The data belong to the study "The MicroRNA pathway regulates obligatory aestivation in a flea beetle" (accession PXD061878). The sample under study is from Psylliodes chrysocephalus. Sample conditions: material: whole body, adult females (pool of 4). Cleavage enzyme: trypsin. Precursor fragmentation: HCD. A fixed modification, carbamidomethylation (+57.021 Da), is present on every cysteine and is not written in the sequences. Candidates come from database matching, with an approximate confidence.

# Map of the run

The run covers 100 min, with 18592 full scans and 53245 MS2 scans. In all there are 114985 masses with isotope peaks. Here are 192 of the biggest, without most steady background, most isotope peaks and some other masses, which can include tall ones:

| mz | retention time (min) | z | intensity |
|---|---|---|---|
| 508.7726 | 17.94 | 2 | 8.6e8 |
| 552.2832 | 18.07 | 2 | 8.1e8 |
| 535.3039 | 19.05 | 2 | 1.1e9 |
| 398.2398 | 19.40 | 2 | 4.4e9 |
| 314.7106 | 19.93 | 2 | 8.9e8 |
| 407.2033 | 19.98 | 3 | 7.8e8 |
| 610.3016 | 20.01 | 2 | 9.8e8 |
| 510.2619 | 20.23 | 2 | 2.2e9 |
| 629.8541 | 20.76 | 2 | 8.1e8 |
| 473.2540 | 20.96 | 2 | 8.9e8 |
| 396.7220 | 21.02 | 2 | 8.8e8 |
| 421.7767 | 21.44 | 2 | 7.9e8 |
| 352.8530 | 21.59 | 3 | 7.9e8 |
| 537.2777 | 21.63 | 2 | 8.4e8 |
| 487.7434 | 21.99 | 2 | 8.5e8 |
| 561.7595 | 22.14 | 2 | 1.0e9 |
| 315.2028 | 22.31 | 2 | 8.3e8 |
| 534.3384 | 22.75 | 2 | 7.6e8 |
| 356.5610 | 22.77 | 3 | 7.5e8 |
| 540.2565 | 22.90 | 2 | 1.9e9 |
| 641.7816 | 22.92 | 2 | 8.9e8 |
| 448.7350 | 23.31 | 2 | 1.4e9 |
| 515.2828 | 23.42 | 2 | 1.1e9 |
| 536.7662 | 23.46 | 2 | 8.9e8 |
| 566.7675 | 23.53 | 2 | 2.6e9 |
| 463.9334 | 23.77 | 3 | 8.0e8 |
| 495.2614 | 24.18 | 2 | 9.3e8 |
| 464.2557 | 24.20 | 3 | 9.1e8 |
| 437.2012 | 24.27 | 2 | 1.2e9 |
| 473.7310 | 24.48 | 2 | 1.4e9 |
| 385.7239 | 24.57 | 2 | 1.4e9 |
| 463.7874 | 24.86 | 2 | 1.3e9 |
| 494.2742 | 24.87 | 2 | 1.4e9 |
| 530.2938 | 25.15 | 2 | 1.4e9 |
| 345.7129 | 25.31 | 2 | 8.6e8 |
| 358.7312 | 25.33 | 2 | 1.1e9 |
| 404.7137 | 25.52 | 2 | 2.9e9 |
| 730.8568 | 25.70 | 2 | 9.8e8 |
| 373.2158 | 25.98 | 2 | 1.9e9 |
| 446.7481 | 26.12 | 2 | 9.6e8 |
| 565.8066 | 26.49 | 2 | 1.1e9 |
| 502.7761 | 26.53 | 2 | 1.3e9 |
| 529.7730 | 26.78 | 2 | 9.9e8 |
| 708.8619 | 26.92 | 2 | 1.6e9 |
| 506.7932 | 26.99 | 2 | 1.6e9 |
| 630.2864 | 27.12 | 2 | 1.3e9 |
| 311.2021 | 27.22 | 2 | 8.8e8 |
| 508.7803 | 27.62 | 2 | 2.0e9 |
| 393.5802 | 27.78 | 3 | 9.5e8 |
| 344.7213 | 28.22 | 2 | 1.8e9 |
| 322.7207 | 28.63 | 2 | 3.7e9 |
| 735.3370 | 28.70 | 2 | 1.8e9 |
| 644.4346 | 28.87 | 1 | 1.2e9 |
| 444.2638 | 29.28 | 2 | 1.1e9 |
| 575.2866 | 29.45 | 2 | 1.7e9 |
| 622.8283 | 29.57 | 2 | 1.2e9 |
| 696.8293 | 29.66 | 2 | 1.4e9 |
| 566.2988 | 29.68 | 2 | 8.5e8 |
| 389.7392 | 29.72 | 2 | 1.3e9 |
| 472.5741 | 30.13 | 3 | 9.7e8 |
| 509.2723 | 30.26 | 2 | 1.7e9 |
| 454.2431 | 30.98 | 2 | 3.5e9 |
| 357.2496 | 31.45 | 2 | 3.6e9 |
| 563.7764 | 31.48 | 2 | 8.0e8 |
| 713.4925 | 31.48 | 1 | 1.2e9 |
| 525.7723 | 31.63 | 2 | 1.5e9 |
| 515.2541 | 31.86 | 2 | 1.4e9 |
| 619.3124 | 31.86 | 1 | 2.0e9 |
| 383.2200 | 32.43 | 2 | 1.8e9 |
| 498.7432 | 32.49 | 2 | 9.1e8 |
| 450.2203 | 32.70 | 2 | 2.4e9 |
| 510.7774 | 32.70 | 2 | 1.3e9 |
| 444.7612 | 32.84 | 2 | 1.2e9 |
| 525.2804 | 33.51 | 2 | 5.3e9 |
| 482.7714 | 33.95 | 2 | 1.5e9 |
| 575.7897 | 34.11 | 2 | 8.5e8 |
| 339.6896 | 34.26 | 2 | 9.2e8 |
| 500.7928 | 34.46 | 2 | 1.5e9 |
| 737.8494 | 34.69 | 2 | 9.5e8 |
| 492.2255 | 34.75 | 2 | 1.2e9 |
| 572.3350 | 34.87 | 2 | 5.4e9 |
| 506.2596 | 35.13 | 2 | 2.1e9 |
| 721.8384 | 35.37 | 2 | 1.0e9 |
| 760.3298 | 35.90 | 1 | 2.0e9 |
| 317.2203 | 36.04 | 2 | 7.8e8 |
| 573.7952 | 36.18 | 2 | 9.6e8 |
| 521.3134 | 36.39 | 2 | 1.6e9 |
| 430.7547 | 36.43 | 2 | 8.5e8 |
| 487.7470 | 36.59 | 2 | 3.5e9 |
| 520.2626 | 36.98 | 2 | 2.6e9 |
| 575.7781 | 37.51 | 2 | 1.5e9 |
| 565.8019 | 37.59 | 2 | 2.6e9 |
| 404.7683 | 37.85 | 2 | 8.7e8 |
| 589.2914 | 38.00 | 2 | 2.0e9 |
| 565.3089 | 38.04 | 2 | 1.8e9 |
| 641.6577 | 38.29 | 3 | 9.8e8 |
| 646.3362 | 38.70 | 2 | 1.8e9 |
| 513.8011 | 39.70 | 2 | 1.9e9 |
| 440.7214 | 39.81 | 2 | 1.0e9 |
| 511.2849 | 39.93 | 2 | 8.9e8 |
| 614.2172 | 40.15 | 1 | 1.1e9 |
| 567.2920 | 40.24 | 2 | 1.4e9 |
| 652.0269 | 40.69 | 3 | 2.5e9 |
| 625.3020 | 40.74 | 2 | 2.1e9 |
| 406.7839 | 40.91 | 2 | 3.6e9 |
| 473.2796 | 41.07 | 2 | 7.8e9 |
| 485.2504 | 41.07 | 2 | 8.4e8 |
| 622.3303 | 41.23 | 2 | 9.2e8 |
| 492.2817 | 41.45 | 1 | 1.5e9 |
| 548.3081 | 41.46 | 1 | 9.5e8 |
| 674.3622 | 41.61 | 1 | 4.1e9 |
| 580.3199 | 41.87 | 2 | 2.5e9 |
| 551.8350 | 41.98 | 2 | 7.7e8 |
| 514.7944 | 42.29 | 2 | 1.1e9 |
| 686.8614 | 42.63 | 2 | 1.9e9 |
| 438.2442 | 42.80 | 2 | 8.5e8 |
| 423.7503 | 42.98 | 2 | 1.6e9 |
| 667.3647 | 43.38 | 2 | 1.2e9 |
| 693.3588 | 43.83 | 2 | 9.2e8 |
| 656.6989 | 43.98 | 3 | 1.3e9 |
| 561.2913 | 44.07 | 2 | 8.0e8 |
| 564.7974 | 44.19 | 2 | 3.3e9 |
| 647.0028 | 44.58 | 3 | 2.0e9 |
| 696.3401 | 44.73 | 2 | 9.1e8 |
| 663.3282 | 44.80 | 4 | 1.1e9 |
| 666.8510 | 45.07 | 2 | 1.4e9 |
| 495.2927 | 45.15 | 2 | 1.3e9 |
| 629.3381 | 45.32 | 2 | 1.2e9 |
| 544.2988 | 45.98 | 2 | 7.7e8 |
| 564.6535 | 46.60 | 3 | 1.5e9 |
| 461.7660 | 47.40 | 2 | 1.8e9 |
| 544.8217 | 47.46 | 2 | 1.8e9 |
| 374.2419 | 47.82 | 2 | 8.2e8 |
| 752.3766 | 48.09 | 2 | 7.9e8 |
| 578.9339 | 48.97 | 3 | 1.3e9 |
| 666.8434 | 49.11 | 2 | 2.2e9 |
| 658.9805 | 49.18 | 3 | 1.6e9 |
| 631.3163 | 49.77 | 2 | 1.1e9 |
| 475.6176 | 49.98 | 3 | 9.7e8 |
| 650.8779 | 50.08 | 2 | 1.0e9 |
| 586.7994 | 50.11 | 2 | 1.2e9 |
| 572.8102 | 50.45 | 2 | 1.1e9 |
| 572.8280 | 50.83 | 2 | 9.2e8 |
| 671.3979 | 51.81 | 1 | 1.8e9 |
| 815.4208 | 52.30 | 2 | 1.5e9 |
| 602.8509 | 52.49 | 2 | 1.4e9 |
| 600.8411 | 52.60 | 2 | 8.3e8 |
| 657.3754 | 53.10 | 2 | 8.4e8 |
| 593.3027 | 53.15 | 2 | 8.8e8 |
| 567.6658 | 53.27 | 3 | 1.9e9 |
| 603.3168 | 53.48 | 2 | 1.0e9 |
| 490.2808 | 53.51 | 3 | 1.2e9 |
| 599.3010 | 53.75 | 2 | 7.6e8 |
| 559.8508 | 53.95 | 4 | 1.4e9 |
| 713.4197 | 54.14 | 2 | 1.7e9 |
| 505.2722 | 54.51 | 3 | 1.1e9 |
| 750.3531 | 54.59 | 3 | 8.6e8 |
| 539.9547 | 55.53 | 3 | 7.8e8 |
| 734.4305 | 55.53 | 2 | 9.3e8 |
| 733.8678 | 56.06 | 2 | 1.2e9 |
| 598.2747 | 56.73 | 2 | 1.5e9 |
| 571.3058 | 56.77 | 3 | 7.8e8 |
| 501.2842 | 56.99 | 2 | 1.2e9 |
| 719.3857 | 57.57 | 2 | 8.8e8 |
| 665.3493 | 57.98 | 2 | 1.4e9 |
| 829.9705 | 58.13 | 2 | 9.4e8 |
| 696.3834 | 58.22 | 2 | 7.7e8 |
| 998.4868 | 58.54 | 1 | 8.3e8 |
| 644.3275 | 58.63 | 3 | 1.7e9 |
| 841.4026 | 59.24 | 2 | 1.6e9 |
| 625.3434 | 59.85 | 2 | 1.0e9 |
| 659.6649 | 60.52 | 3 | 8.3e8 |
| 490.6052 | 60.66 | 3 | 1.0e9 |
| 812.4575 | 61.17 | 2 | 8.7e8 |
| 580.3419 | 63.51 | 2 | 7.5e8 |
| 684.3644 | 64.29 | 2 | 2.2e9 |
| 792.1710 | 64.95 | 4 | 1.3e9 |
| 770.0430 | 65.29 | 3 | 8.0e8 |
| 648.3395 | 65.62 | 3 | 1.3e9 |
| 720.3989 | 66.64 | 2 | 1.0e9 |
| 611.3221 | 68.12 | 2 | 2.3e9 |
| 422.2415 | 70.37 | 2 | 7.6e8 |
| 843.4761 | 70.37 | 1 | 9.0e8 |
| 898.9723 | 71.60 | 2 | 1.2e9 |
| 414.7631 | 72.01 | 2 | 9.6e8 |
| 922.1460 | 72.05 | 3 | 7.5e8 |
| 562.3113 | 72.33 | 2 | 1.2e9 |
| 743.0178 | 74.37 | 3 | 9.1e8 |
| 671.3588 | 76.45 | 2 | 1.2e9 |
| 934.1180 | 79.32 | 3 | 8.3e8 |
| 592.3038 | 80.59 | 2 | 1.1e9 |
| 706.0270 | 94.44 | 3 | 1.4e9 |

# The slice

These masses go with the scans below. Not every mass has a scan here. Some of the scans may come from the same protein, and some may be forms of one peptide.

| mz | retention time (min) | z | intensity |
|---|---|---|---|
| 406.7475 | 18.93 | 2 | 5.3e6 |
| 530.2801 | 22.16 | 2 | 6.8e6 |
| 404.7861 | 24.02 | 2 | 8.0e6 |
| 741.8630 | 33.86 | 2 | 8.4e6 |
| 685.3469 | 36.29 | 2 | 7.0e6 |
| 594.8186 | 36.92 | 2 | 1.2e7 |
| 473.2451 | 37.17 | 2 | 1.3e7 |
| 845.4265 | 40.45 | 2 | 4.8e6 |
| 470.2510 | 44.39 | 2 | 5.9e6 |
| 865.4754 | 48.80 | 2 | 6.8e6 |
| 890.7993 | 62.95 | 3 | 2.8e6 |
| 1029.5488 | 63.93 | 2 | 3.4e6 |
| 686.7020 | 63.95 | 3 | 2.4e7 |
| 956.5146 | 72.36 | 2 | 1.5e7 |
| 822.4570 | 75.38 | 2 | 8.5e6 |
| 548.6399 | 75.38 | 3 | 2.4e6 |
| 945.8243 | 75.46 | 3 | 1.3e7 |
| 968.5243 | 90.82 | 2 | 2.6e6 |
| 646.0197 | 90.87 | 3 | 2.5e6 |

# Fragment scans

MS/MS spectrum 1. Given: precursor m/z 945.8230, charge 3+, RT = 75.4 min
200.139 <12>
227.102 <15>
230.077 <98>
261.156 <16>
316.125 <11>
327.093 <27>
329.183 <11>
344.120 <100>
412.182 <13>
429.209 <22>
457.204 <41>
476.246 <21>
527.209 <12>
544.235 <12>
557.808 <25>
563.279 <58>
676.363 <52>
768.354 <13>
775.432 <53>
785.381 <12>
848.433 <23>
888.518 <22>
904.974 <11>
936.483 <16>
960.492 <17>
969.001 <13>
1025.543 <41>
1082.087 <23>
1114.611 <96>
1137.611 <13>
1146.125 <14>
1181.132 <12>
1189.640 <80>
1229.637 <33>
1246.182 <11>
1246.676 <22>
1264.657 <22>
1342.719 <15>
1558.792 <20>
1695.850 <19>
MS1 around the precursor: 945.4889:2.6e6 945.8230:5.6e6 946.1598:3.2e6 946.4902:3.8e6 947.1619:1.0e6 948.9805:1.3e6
Peaks accounted for:
227.102	int(PE)
230.077	b2
261.156	y3
316.125	a3
327.093	b3-NH3
329.183	int(LSQ)
344.120	b3
429.209	a4
457.204	b4
476.246	y5
527.209	b5-NH3
544.235	b5
557.808	y11^2
563.279	y6
676.363	y7
768.354	b7-NH3
775.432	y8
785.381	b7
848.433	y16^2
888.518	y9
904.974	y17^2
960.492	y18-NH3^2
969.001	y18^2
1025.543	y19^2
1082.087	y20^2
1114.611	y11
1137.611	y21-NH3^2
1146.125	y21^2
1189.640	y22^2
1229.637	y12
1246.182	y23^2
1246.676	y23^2+i
1342.719	y13
1558.792	y15
1695.850	y16
Candidate sequences:
- DNNLSQILQIHSEIDPEIVISSQGGK selected as M+1 0.99

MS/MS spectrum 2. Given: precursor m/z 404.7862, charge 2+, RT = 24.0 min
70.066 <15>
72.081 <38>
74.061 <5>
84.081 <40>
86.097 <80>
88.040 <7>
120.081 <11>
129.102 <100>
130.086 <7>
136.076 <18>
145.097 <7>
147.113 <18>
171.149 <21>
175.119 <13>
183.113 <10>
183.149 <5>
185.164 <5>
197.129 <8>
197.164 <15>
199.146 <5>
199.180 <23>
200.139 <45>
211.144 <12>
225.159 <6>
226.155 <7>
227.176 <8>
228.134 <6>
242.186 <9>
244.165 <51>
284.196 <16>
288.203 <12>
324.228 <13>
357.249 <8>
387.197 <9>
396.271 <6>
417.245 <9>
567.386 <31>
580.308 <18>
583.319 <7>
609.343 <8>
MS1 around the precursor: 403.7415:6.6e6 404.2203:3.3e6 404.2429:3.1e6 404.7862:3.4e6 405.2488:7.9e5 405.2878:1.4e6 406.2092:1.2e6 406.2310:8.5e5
Peaks accounted for:
70.066	immonium P
84.081	immonium K-NH3
86.097	immonium L/I
129.102	y1-H2O
130.086	y1-NH3
147.113	y1
225.159	b2-NH3
226.155	y2-H2O
242.186	b2
244.165	y2
284.196	y5^2
324.228	int(LPI)
357.249	y3
396.271	prec-NH3^2
567.386	y5
Candidate sequences:
- KLPILPK 0.95

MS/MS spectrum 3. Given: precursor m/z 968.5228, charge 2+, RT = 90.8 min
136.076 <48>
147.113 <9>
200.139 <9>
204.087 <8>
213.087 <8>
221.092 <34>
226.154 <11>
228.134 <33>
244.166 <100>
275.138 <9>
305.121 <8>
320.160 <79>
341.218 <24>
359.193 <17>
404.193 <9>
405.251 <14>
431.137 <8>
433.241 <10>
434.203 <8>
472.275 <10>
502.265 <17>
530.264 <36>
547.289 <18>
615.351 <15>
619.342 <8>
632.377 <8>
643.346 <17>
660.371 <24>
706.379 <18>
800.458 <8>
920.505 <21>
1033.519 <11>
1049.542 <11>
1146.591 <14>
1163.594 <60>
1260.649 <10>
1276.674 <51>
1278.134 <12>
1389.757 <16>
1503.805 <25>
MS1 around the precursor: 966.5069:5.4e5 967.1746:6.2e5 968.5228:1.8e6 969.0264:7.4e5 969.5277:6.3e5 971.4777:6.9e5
Peaks accounted for:
136.076	immonium Y
147.113	y1
200.139	int(IN-CO)
213.087	int(DP)
221.092	b2
226.154	y2-H2O
228.134	int(IN)
244.166	y2
320.160	b3
341.218	int(INL)
359.193	y3
405.251	a4
433.241	b4
472.275	y4
530.264	b5-NH3
547.289	b5
619.342	y5
632.377	a6
643.346	b6-NH3
660.371	b6
706.379	y6
920.505	y8
1049.542	y9
1163.594	y10
1276.674	y11
1389.757	y12
1503.805	y13
Candidate sequences:
- YGVINLINETLSFIDPK 0.99

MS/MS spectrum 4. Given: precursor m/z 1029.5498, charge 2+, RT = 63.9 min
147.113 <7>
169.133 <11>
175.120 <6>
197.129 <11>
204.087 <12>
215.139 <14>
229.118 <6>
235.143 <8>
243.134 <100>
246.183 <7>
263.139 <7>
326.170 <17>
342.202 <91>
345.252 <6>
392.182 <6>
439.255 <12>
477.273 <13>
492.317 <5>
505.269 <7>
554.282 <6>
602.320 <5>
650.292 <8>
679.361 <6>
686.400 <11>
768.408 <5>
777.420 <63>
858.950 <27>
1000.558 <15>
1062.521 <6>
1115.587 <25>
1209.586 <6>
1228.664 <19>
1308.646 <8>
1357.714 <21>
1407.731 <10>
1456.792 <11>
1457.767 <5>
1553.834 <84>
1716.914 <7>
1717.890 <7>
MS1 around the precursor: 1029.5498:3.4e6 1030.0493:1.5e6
Peaks accounted for:
147.113	y1
169.133	int(PV-CO)
197.129	int(PV)
215.139	a2
229.118	int(EV)
235.143	int(VY-CO)
243.134	b2
246.183	y2
263.139	int(VY)
326.170	int(PVE)
342.202	b3
345.252	y3
392.182	int(EVY)
439.255	int(PVEI)
477.273	a4
492.317	y4
505.269	b4
554.282	int(PVEID)
602.320	b5
679.361	y12^2
686.400	y6
768.408	y14-H2O^2
777.420	y14^2
858.950	y15^2
1000.558	y9
1115.587	y10
1228.664	y11
1357.714	y12
1456.792	y13
1553.834	y14
1716.914	y15
Candidate sequences:
- IEVYPVEIDSNLGHFVVK 0.99

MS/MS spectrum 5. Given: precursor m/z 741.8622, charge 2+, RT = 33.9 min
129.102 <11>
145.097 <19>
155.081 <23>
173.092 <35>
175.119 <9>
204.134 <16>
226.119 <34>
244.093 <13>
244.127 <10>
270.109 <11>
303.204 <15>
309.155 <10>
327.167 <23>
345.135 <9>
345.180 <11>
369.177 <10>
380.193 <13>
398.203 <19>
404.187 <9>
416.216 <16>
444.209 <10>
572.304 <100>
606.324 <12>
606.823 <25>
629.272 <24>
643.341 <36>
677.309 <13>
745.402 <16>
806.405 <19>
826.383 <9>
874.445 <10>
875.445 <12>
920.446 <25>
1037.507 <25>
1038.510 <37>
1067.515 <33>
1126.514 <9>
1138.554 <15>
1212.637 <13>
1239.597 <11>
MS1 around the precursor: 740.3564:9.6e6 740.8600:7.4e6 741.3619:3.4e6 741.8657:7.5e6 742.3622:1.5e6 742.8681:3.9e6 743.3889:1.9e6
Peaks accounted for:
129.102	y1-H2O
145.097	a2
155.081	b2-H2O
173.092	b2
204.134	y2
226.119	b3-H2O
244.127	b3
270.109	int(PGD)
303.204	y3
327.167	b4-H2O
345.180	b4
369.177	int(PGDV)
398.203	b5-H2O
416.216	b5
572.304	y6
643.341	y7
806.405	y8
920.446	y9
1067.515	y10
1138.554	y11
1239.597	y12
Candidate sequences:
- ATATAFNYAPGDVGK 0.99

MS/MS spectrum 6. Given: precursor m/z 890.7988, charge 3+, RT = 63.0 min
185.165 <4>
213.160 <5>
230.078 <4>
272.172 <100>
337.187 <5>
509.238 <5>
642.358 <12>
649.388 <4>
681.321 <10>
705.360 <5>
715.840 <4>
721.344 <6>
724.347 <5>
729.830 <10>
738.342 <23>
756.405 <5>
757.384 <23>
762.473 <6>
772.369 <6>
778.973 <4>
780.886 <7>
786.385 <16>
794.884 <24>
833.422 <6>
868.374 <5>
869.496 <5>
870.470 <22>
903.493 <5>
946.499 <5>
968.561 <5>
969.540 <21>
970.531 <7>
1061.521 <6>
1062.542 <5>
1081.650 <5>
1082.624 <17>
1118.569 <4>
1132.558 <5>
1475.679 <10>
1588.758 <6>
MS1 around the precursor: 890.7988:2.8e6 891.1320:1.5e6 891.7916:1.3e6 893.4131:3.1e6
Peaks accounted for:
185.165	int(IV-CO)
213.160	int(IV)
230.078	int(ND)
272.172	y2
509.238	b4
642.358	y6
681.321	b12^2
705.360	b6
729.830	b13-NH3^2
738.342	b13^2
757.384	y7
794.884	b14^2
833.422	b7
870.470	y8
946.499	b8
969.540	y9
1061.521	b9
1082.624	y10
1132.558	b10
1475.679	b13
1588.758	b14
Candidate sequences:
- IEEHPVQLDANDNIIVLN[Deamidated]GVVDPR 0.99

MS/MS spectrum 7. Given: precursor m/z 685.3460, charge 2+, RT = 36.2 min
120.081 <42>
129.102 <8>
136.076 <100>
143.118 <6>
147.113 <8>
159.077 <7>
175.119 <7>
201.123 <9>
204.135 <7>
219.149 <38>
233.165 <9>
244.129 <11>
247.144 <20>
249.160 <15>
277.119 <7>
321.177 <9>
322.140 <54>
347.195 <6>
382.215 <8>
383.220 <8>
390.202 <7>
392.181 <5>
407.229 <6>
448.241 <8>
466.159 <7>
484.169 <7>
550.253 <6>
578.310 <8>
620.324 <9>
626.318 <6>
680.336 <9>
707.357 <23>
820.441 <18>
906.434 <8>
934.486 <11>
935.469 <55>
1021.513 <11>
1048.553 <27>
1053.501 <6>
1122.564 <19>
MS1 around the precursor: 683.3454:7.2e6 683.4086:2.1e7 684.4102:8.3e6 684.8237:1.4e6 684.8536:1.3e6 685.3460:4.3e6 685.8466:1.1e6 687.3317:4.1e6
Peaks accounted for:
129.102	y1-H2O
136.076	immonium Y
147.113	y1
159.077	b2
201.123	int(LS)
244.129	int(ATA)
322.140	b3
347.195	y3
392.181	int(YID)
448.241	y4
550.253	b5
620.324	y6
707.357	y7
820.441	y8
935.469	y9
1048.553	y10
Candidate sequences:
- TGYIDLSTATAEK 0.99
Further peaks fit a co-eluting peptide: VFTSGADLSGISSK, 2+, precursor 684.85. Ions: b2 247.144, y3 321.177, y10 934.486, y11 1021.513, y12 1122.564

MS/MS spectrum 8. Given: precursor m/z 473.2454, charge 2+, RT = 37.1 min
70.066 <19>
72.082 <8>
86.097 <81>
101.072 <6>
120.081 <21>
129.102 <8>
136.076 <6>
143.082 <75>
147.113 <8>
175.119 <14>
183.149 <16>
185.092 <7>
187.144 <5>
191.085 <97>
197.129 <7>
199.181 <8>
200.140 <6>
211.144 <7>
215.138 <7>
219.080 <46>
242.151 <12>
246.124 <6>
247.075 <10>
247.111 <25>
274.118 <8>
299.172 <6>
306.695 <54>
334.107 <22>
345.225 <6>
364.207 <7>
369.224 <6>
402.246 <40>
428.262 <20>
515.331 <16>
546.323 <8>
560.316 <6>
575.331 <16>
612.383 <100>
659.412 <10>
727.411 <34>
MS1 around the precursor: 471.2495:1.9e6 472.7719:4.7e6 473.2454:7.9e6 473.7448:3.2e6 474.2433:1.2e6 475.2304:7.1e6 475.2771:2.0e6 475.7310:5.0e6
Peaks accounted for:
70.066	immonium P
86.097	immonium L/I
175.119	y1
183.149	int(PL-CO)
191.085	a2
211.144	int(PL)
219.080	b2
247.075	int(MD)
306.695	y6^2
334.107	b3
345.225	y3
364.207	y7^2
402.246	y4
515.331	y5
612.383	y6
727.411	y7
Candidate sequences:
- SMDPLGGLR 0.99

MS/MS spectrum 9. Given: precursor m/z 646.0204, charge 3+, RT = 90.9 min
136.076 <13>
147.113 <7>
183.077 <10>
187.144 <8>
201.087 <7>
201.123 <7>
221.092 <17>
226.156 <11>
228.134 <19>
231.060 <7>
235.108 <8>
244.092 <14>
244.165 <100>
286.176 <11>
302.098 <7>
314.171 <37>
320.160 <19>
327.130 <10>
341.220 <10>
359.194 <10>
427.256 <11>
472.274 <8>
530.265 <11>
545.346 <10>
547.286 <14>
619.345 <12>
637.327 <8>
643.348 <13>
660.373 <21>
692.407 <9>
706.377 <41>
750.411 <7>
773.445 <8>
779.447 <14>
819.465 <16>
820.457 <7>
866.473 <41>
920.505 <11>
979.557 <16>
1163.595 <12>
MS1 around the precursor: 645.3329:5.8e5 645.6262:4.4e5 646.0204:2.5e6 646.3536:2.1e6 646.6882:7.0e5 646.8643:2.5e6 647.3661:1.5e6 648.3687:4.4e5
The same neutral mass as scan 3, at another charge and at about the same time. Shared peaks include scan 3's y1, y2, y3, y4, y5, y6, y8 and y10.
Peaks accounted for:
136.076	immonium Y
147.113	y1
201.123	int(LS)
221.092	b2
226.156	y2-H2O
228.134	int(IN)
235.108	int(SF)
244.092	int(NE)
244.165	y2
320.160	b3
341.220	int(INL)
359.194	y3
472.274	y4
530.265	b5-NH3
547.286	b5
619.345	y5
643.348	b6-NH3
660.373	b6
706.377	y6
819.465	y7
920.505	y8
1163.595	y10
Candidate sequences:
- YGVINLINETLSFIDPK 0.99

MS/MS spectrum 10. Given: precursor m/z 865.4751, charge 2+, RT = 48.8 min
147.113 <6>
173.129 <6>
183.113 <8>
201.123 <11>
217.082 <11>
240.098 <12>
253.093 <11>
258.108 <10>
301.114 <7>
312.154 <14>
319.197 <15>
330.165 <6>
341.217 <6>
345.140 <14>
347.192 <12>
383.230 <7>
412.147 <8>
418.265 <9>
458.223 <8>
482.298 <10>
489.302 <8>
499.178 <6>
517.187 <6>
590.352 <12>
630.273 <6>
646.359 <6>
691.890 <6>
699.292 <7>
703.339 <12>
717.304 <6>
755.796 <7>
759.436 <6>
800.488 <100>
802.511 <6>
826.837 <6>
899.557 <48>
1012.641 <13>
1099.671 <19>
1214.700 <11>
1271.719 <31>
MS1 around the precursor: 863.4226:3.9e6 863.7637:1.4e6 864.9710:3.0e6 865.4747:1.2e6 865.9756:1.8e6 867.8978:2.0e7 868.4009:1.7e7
Peaks accounted for:
147.113	y1
173.129	a2
183.113	b2-H2O
201.123	b2
217.082	int(SE)
240.098	int(EQ-H2O)
258.108	int(EQ)
301.114	int(QGD)
312.154	b3-H2O
319.197	y3
330.165	b3
345.140	int(SEQ)
383.230	int(PITA)
418.265	y4
458.223	b4
482.298	int(PITAV)
489.302	y5
590.352	y6
630.273	b6
699.292	b7-H2O
717.304	b7
800.488	y8
899.557	y9
1012.641	y10
1099.671	y11
1214.700	y12
1271.719	y13
Candidate sequences:
- ISEQGDSIVPITAVTAK selected as M+1 0.99

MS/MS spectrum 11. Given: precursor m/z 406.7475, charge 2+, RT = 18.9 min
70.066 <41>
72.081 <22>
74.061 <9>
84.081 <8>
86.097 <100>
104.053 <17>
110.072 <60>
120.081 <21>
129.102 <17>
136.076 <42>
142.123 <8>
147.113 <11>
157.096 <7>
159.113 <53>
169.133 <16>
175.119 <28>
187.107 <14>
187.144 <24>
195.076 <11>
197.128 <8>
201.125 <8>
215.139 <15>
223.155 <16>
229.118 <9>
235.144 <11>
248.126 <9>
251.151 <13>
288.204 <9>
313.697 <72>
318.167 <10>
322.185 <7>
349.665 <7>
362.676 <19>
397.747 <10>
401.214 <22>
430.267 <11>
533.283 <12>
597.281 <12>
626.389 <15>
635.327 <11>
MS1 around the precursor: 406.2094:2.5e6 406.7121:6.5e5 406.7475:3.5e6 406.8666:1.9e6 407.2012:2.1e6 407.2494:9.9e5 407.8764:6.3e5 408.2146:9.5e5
Peaks accounted for: no assignments
Candidate sequences: not identified

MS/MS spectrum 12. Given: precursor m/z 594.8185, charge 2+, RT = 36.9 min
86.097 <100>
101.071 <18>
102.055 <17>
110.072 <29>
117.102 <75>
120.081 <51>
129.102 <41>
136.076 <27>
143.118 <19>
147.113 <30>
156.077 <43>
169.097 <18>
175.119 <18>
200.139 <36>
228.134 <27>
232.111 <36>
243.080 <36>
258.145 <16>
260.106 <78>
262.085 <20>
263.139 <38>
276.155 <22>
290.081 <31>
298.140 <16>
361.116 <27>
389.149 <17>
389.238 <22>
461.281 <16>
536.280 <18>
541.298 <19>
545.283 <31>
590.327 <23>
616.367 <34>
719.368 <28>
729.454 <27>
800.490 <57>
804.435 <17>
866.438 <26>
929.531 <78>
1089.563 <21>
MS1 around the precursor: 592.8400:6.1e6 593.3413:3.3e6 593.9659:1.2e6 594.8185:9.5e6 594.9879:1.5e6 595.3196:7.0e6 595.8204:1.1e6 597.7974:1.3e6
Peaks accounted for:
86.097	immonium L/I
102.055	immonium E
129.102	y1-H2O
147.113	y1
200.139	int(IN-CO)
228.134	int(IN)
232.111	a2
258.145	y2-H2O
260.106	b2
262.085	int(CE-CO)
276.155	y2
290.081	int(CE)
361.116	int(CEA)
389.149	b3
389.238	y3
536.280	y9-H2O^2
545.283	y9^2
616.367	y5
729.454	y6
800.490	y7
929.531	y8
1089.563	y9
Candidate sequences:
- VCEAINLIEK 0.99
Further peaks fit a co-eluting peptide: NPTAHLGLIFEEASKR, 3+, precursor 594.99. Ions: y1 175.119, y4 461.281, y5 590.327, y6 719.368, b8 804.435, y7 866.438

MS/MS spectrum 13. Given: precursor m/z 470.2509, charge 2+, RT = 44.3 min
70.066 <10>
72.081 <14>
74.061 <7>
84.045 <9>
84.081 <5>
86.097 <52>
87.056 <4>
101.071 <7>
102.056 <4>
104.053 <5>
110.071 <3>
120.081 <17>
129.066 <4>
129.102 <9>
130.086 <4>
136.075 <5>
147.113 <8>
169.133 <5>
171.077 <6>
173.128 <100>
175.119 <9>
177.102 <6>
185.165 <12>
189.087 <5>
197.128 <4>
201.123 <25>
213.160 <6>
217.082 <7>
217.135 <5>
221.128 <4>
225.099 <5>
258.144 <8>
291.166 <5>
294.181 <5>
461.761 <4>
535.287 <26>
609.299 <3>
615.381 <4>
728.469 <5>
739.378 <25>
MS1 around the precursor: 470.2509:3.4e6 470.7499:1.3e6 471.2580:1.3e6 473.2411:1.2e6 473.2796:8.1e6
Peaks accounted for:
70.066	immonium P
84.081	immonium K-NH3
86.097	immonium L/I
120.081	immonium F
129.102	y1-H2O
130.086	y1-NH3
147.113	y1
173.128	a2
201.123	b2
258.144	b3
291.166	y3
535.287	y5
739.378	y7
Candidate sequences:
- SLGFPFGSK 0.98

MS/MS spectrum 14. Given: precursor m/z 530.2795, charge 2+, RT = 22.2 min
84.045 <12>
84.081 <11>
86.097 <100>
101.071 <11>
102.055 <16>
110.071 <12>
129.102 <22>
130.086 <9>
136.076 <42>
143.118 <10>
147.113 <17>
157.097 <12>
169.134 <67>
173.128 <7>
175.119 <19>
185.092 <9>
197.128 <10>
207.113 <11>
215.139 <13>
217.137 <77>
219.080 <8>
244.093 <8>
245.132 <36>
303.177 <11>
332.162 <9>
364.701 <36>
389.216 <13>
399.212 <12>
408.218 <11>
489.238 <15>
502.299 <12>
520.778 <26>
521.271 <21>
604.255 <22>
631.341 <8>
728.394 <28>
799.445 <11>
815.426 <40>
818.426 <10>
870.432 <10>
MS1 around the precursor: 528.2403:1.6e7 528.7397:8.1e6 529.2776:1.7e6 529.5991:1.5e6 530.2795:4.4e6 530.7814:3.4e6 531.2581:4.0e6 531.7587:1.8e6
Peaks accounted for:
84.045	immonium E-H2O
84.081	immonium K-NH3
86.097	immonium L/I
101.071	immonium Q
102.055	immonium E
129.102	y1-H2O
130.086	y1-NH3
147.113	y1
157.097	int(SP-CO)
185.092	int(SP)
217.137	a2
219.080	int(MS)
245.132	b2
332.162	b3
364.701	y6^2
389.216	y3
399.212	y7-H2O^2
408.218	y7^2
502.299	y4
521.271	prec-H2O^2
631.341	y5
728.394	y6
815.426	y7
Candidate sequences:
- LMSPEINQK 0.99

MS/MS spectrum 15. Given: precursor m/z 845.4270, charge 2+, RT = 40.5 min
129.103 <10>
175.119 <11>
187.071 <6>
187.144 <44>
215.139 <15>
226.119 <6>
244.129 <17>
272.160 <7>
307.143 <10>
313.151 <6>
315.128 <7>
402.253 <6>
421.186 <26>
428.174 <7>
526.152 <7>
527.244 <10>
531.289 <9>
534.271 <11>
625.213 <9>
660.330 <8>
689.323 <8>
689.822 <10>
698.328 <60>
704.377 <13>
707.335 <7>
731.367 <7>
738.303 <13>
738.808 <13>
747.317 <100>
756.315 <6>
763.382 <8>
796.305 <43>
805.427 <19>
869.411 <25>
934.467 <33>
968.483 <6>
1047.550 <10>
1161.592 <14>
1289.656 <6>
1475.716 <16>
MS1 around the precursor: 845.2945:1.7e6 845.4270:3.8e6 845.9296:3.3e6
Peaks accounted for:
129.103	y1-H2O
187.144	a2
215.139	b2
272.160	b3
307.143	y2
315.128	int(GEQ)
421.186	y3
534.271	y4
704.377	y6
805.427	y7
934.467	y8
1047.550	y9
1161.592	y10
1289.656	y11
1475.716	y13
Candidate sequences:
- TIGEQNIETGLINCK 0.99

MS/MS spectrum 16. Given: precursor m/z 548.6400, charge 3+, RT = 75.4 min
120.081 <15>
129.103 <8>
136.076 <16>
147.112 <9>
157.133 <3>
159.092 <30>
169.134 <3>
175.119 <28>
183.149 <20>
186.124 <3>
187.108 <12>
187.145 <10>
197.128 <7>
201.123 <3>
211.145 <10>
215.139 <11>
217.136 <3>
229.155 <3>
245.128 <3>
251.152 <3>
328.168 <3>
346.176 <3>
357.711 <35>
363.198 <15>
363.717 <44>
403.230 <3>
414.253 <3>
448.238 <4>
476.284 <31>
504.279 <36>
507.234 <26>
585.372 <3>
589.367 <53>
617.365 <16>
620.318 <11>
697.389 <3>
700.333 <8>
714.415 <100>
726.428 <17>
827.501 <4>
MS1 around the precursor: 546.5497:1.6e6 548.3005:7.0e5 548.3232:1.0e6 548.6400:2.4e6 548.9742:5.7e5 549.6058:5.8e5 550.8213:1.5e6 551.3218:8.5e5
Peaks accounted for:
175.119	y1
183.149	int(LP-CO)
187.108	int(SV)
187.145	a2
197.128	b2-H2O
211.145	int(LP)
215.139	b2
328.168	b3-H2O
346.176	b3
357.711	y6^2
403.230	y3
414.253	y7^2
504.279	y4
617.365	y5
697.389	y6-NH3
700.333	b7-H2O
714.415	y6
827.501	y7
Candidate sequences:
- ITMLDGSVLPITIDR 0.99

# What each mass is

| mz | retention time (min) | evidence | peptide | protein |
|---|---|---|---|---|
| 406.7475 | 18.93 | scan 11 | not assigned | - |
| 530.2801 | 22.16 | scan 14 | LMSPEINQK | Moesin/ezrin/radixin homolog 1 (A0A9P0D1A4) |
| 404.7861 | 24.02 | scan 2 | KLPILPK | Moesin/ezrin/radixin homolog 1 (A0A9P0D1A4) |
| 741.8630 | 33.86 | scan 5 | ATATAFNYAPGDVGK | Moesin/ezrin/radixin homolog 1 (A0A9P0D1A4) |
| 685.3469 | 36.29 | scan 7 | TGYIDLSTATAEK | Moesin/ezrin/radixin homolog 1 (A0A9P0D1A4) |
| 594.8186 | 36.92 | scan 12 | VCEAINLIEK | Moesin/ezrin/radixin homolog 1 (A0A9P0D1A4) |
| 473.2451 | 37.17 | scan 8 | SMDPLGGLR | Moesin/ezrin/radixin homolog 1 (A0A9P0D1A4) |
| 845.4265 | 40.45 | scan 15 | TIGEQNIETGLINCK | Moesin/ezrin/radixin homolog 1 (A0A9P0D1A4) |
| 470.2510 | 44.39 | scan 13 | SLGFPFGSK | Moesin/ezrin/radixin homolog 1 (A0A9P0D1A4) |
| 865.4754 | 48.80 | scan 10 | ISEQGDSIVPITAVTAK selected as M+1 | Moesin/ezrin/radixin homolog 1 (A0A9P0D1A4) |
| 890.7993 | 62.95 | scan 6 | IEEHPVQLDANDNIIVLN[Deamidated]GVVDPR | Moesin/ezrin/radixin homolog 1 (A0A9P0D1A4) |
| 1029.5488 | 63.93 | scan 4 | IEVYPVEIDSNLGHFVVK | Moesin/ezrin/radixin homolog 1 (A0A9P0D1A4) |
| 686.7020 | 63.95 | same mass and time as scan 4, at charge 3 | IEVYPVEIDSNLGHFVVK | Moesin/ezrin/radixin homolog 1 (A0A9P0D1A4) |
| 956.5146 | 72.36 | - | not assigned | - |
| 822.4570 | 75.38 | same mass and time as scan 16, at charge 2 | ITMLDGSVLPITIDR | Moesin/ezrin/radixin homolog 1 (A0A9P0D1A4) |
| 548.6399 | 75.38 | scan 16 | ITMLDGSVLPITIDR | Moesin/ezrin/radixin homolog 1 (A0A9P0D1A4) |
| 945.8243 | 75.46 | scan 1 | DNNLSQILQIHSEIDPEIVISSQGGK selected as M+1 | Moesin/ezrin/radixin homolog 1 (A0A9P0D1A4) |
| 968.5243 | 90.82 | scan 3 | YGVINLINETLSFIDPK | Moesin/ezrin/radixin homolog 1 (A0A9P0D1A4) |
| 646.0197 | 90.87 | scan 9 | YGVINLINETLSFIDPK | Moesin/ezrin/radixin homolog 1 (A0A9P0D1A4) |

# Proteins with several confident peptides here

- Scans 1, 2, 3, 4, 5, 6, 7, 8, 9, 10, 12, 13, 14, 15 and 16: 14 peptides of Moesin/ezrin/radixin homolog 1 (PSYICH_LOCUS12471, A0A9P0D1A4). These scans cover residues 34-48, 59-68, 309-317, 363-371, 478-486, 567-581, 642-669, 739-745, 810-827, 848-864, 917-940, 945-970 and 1002-1018 of its 2639 residues.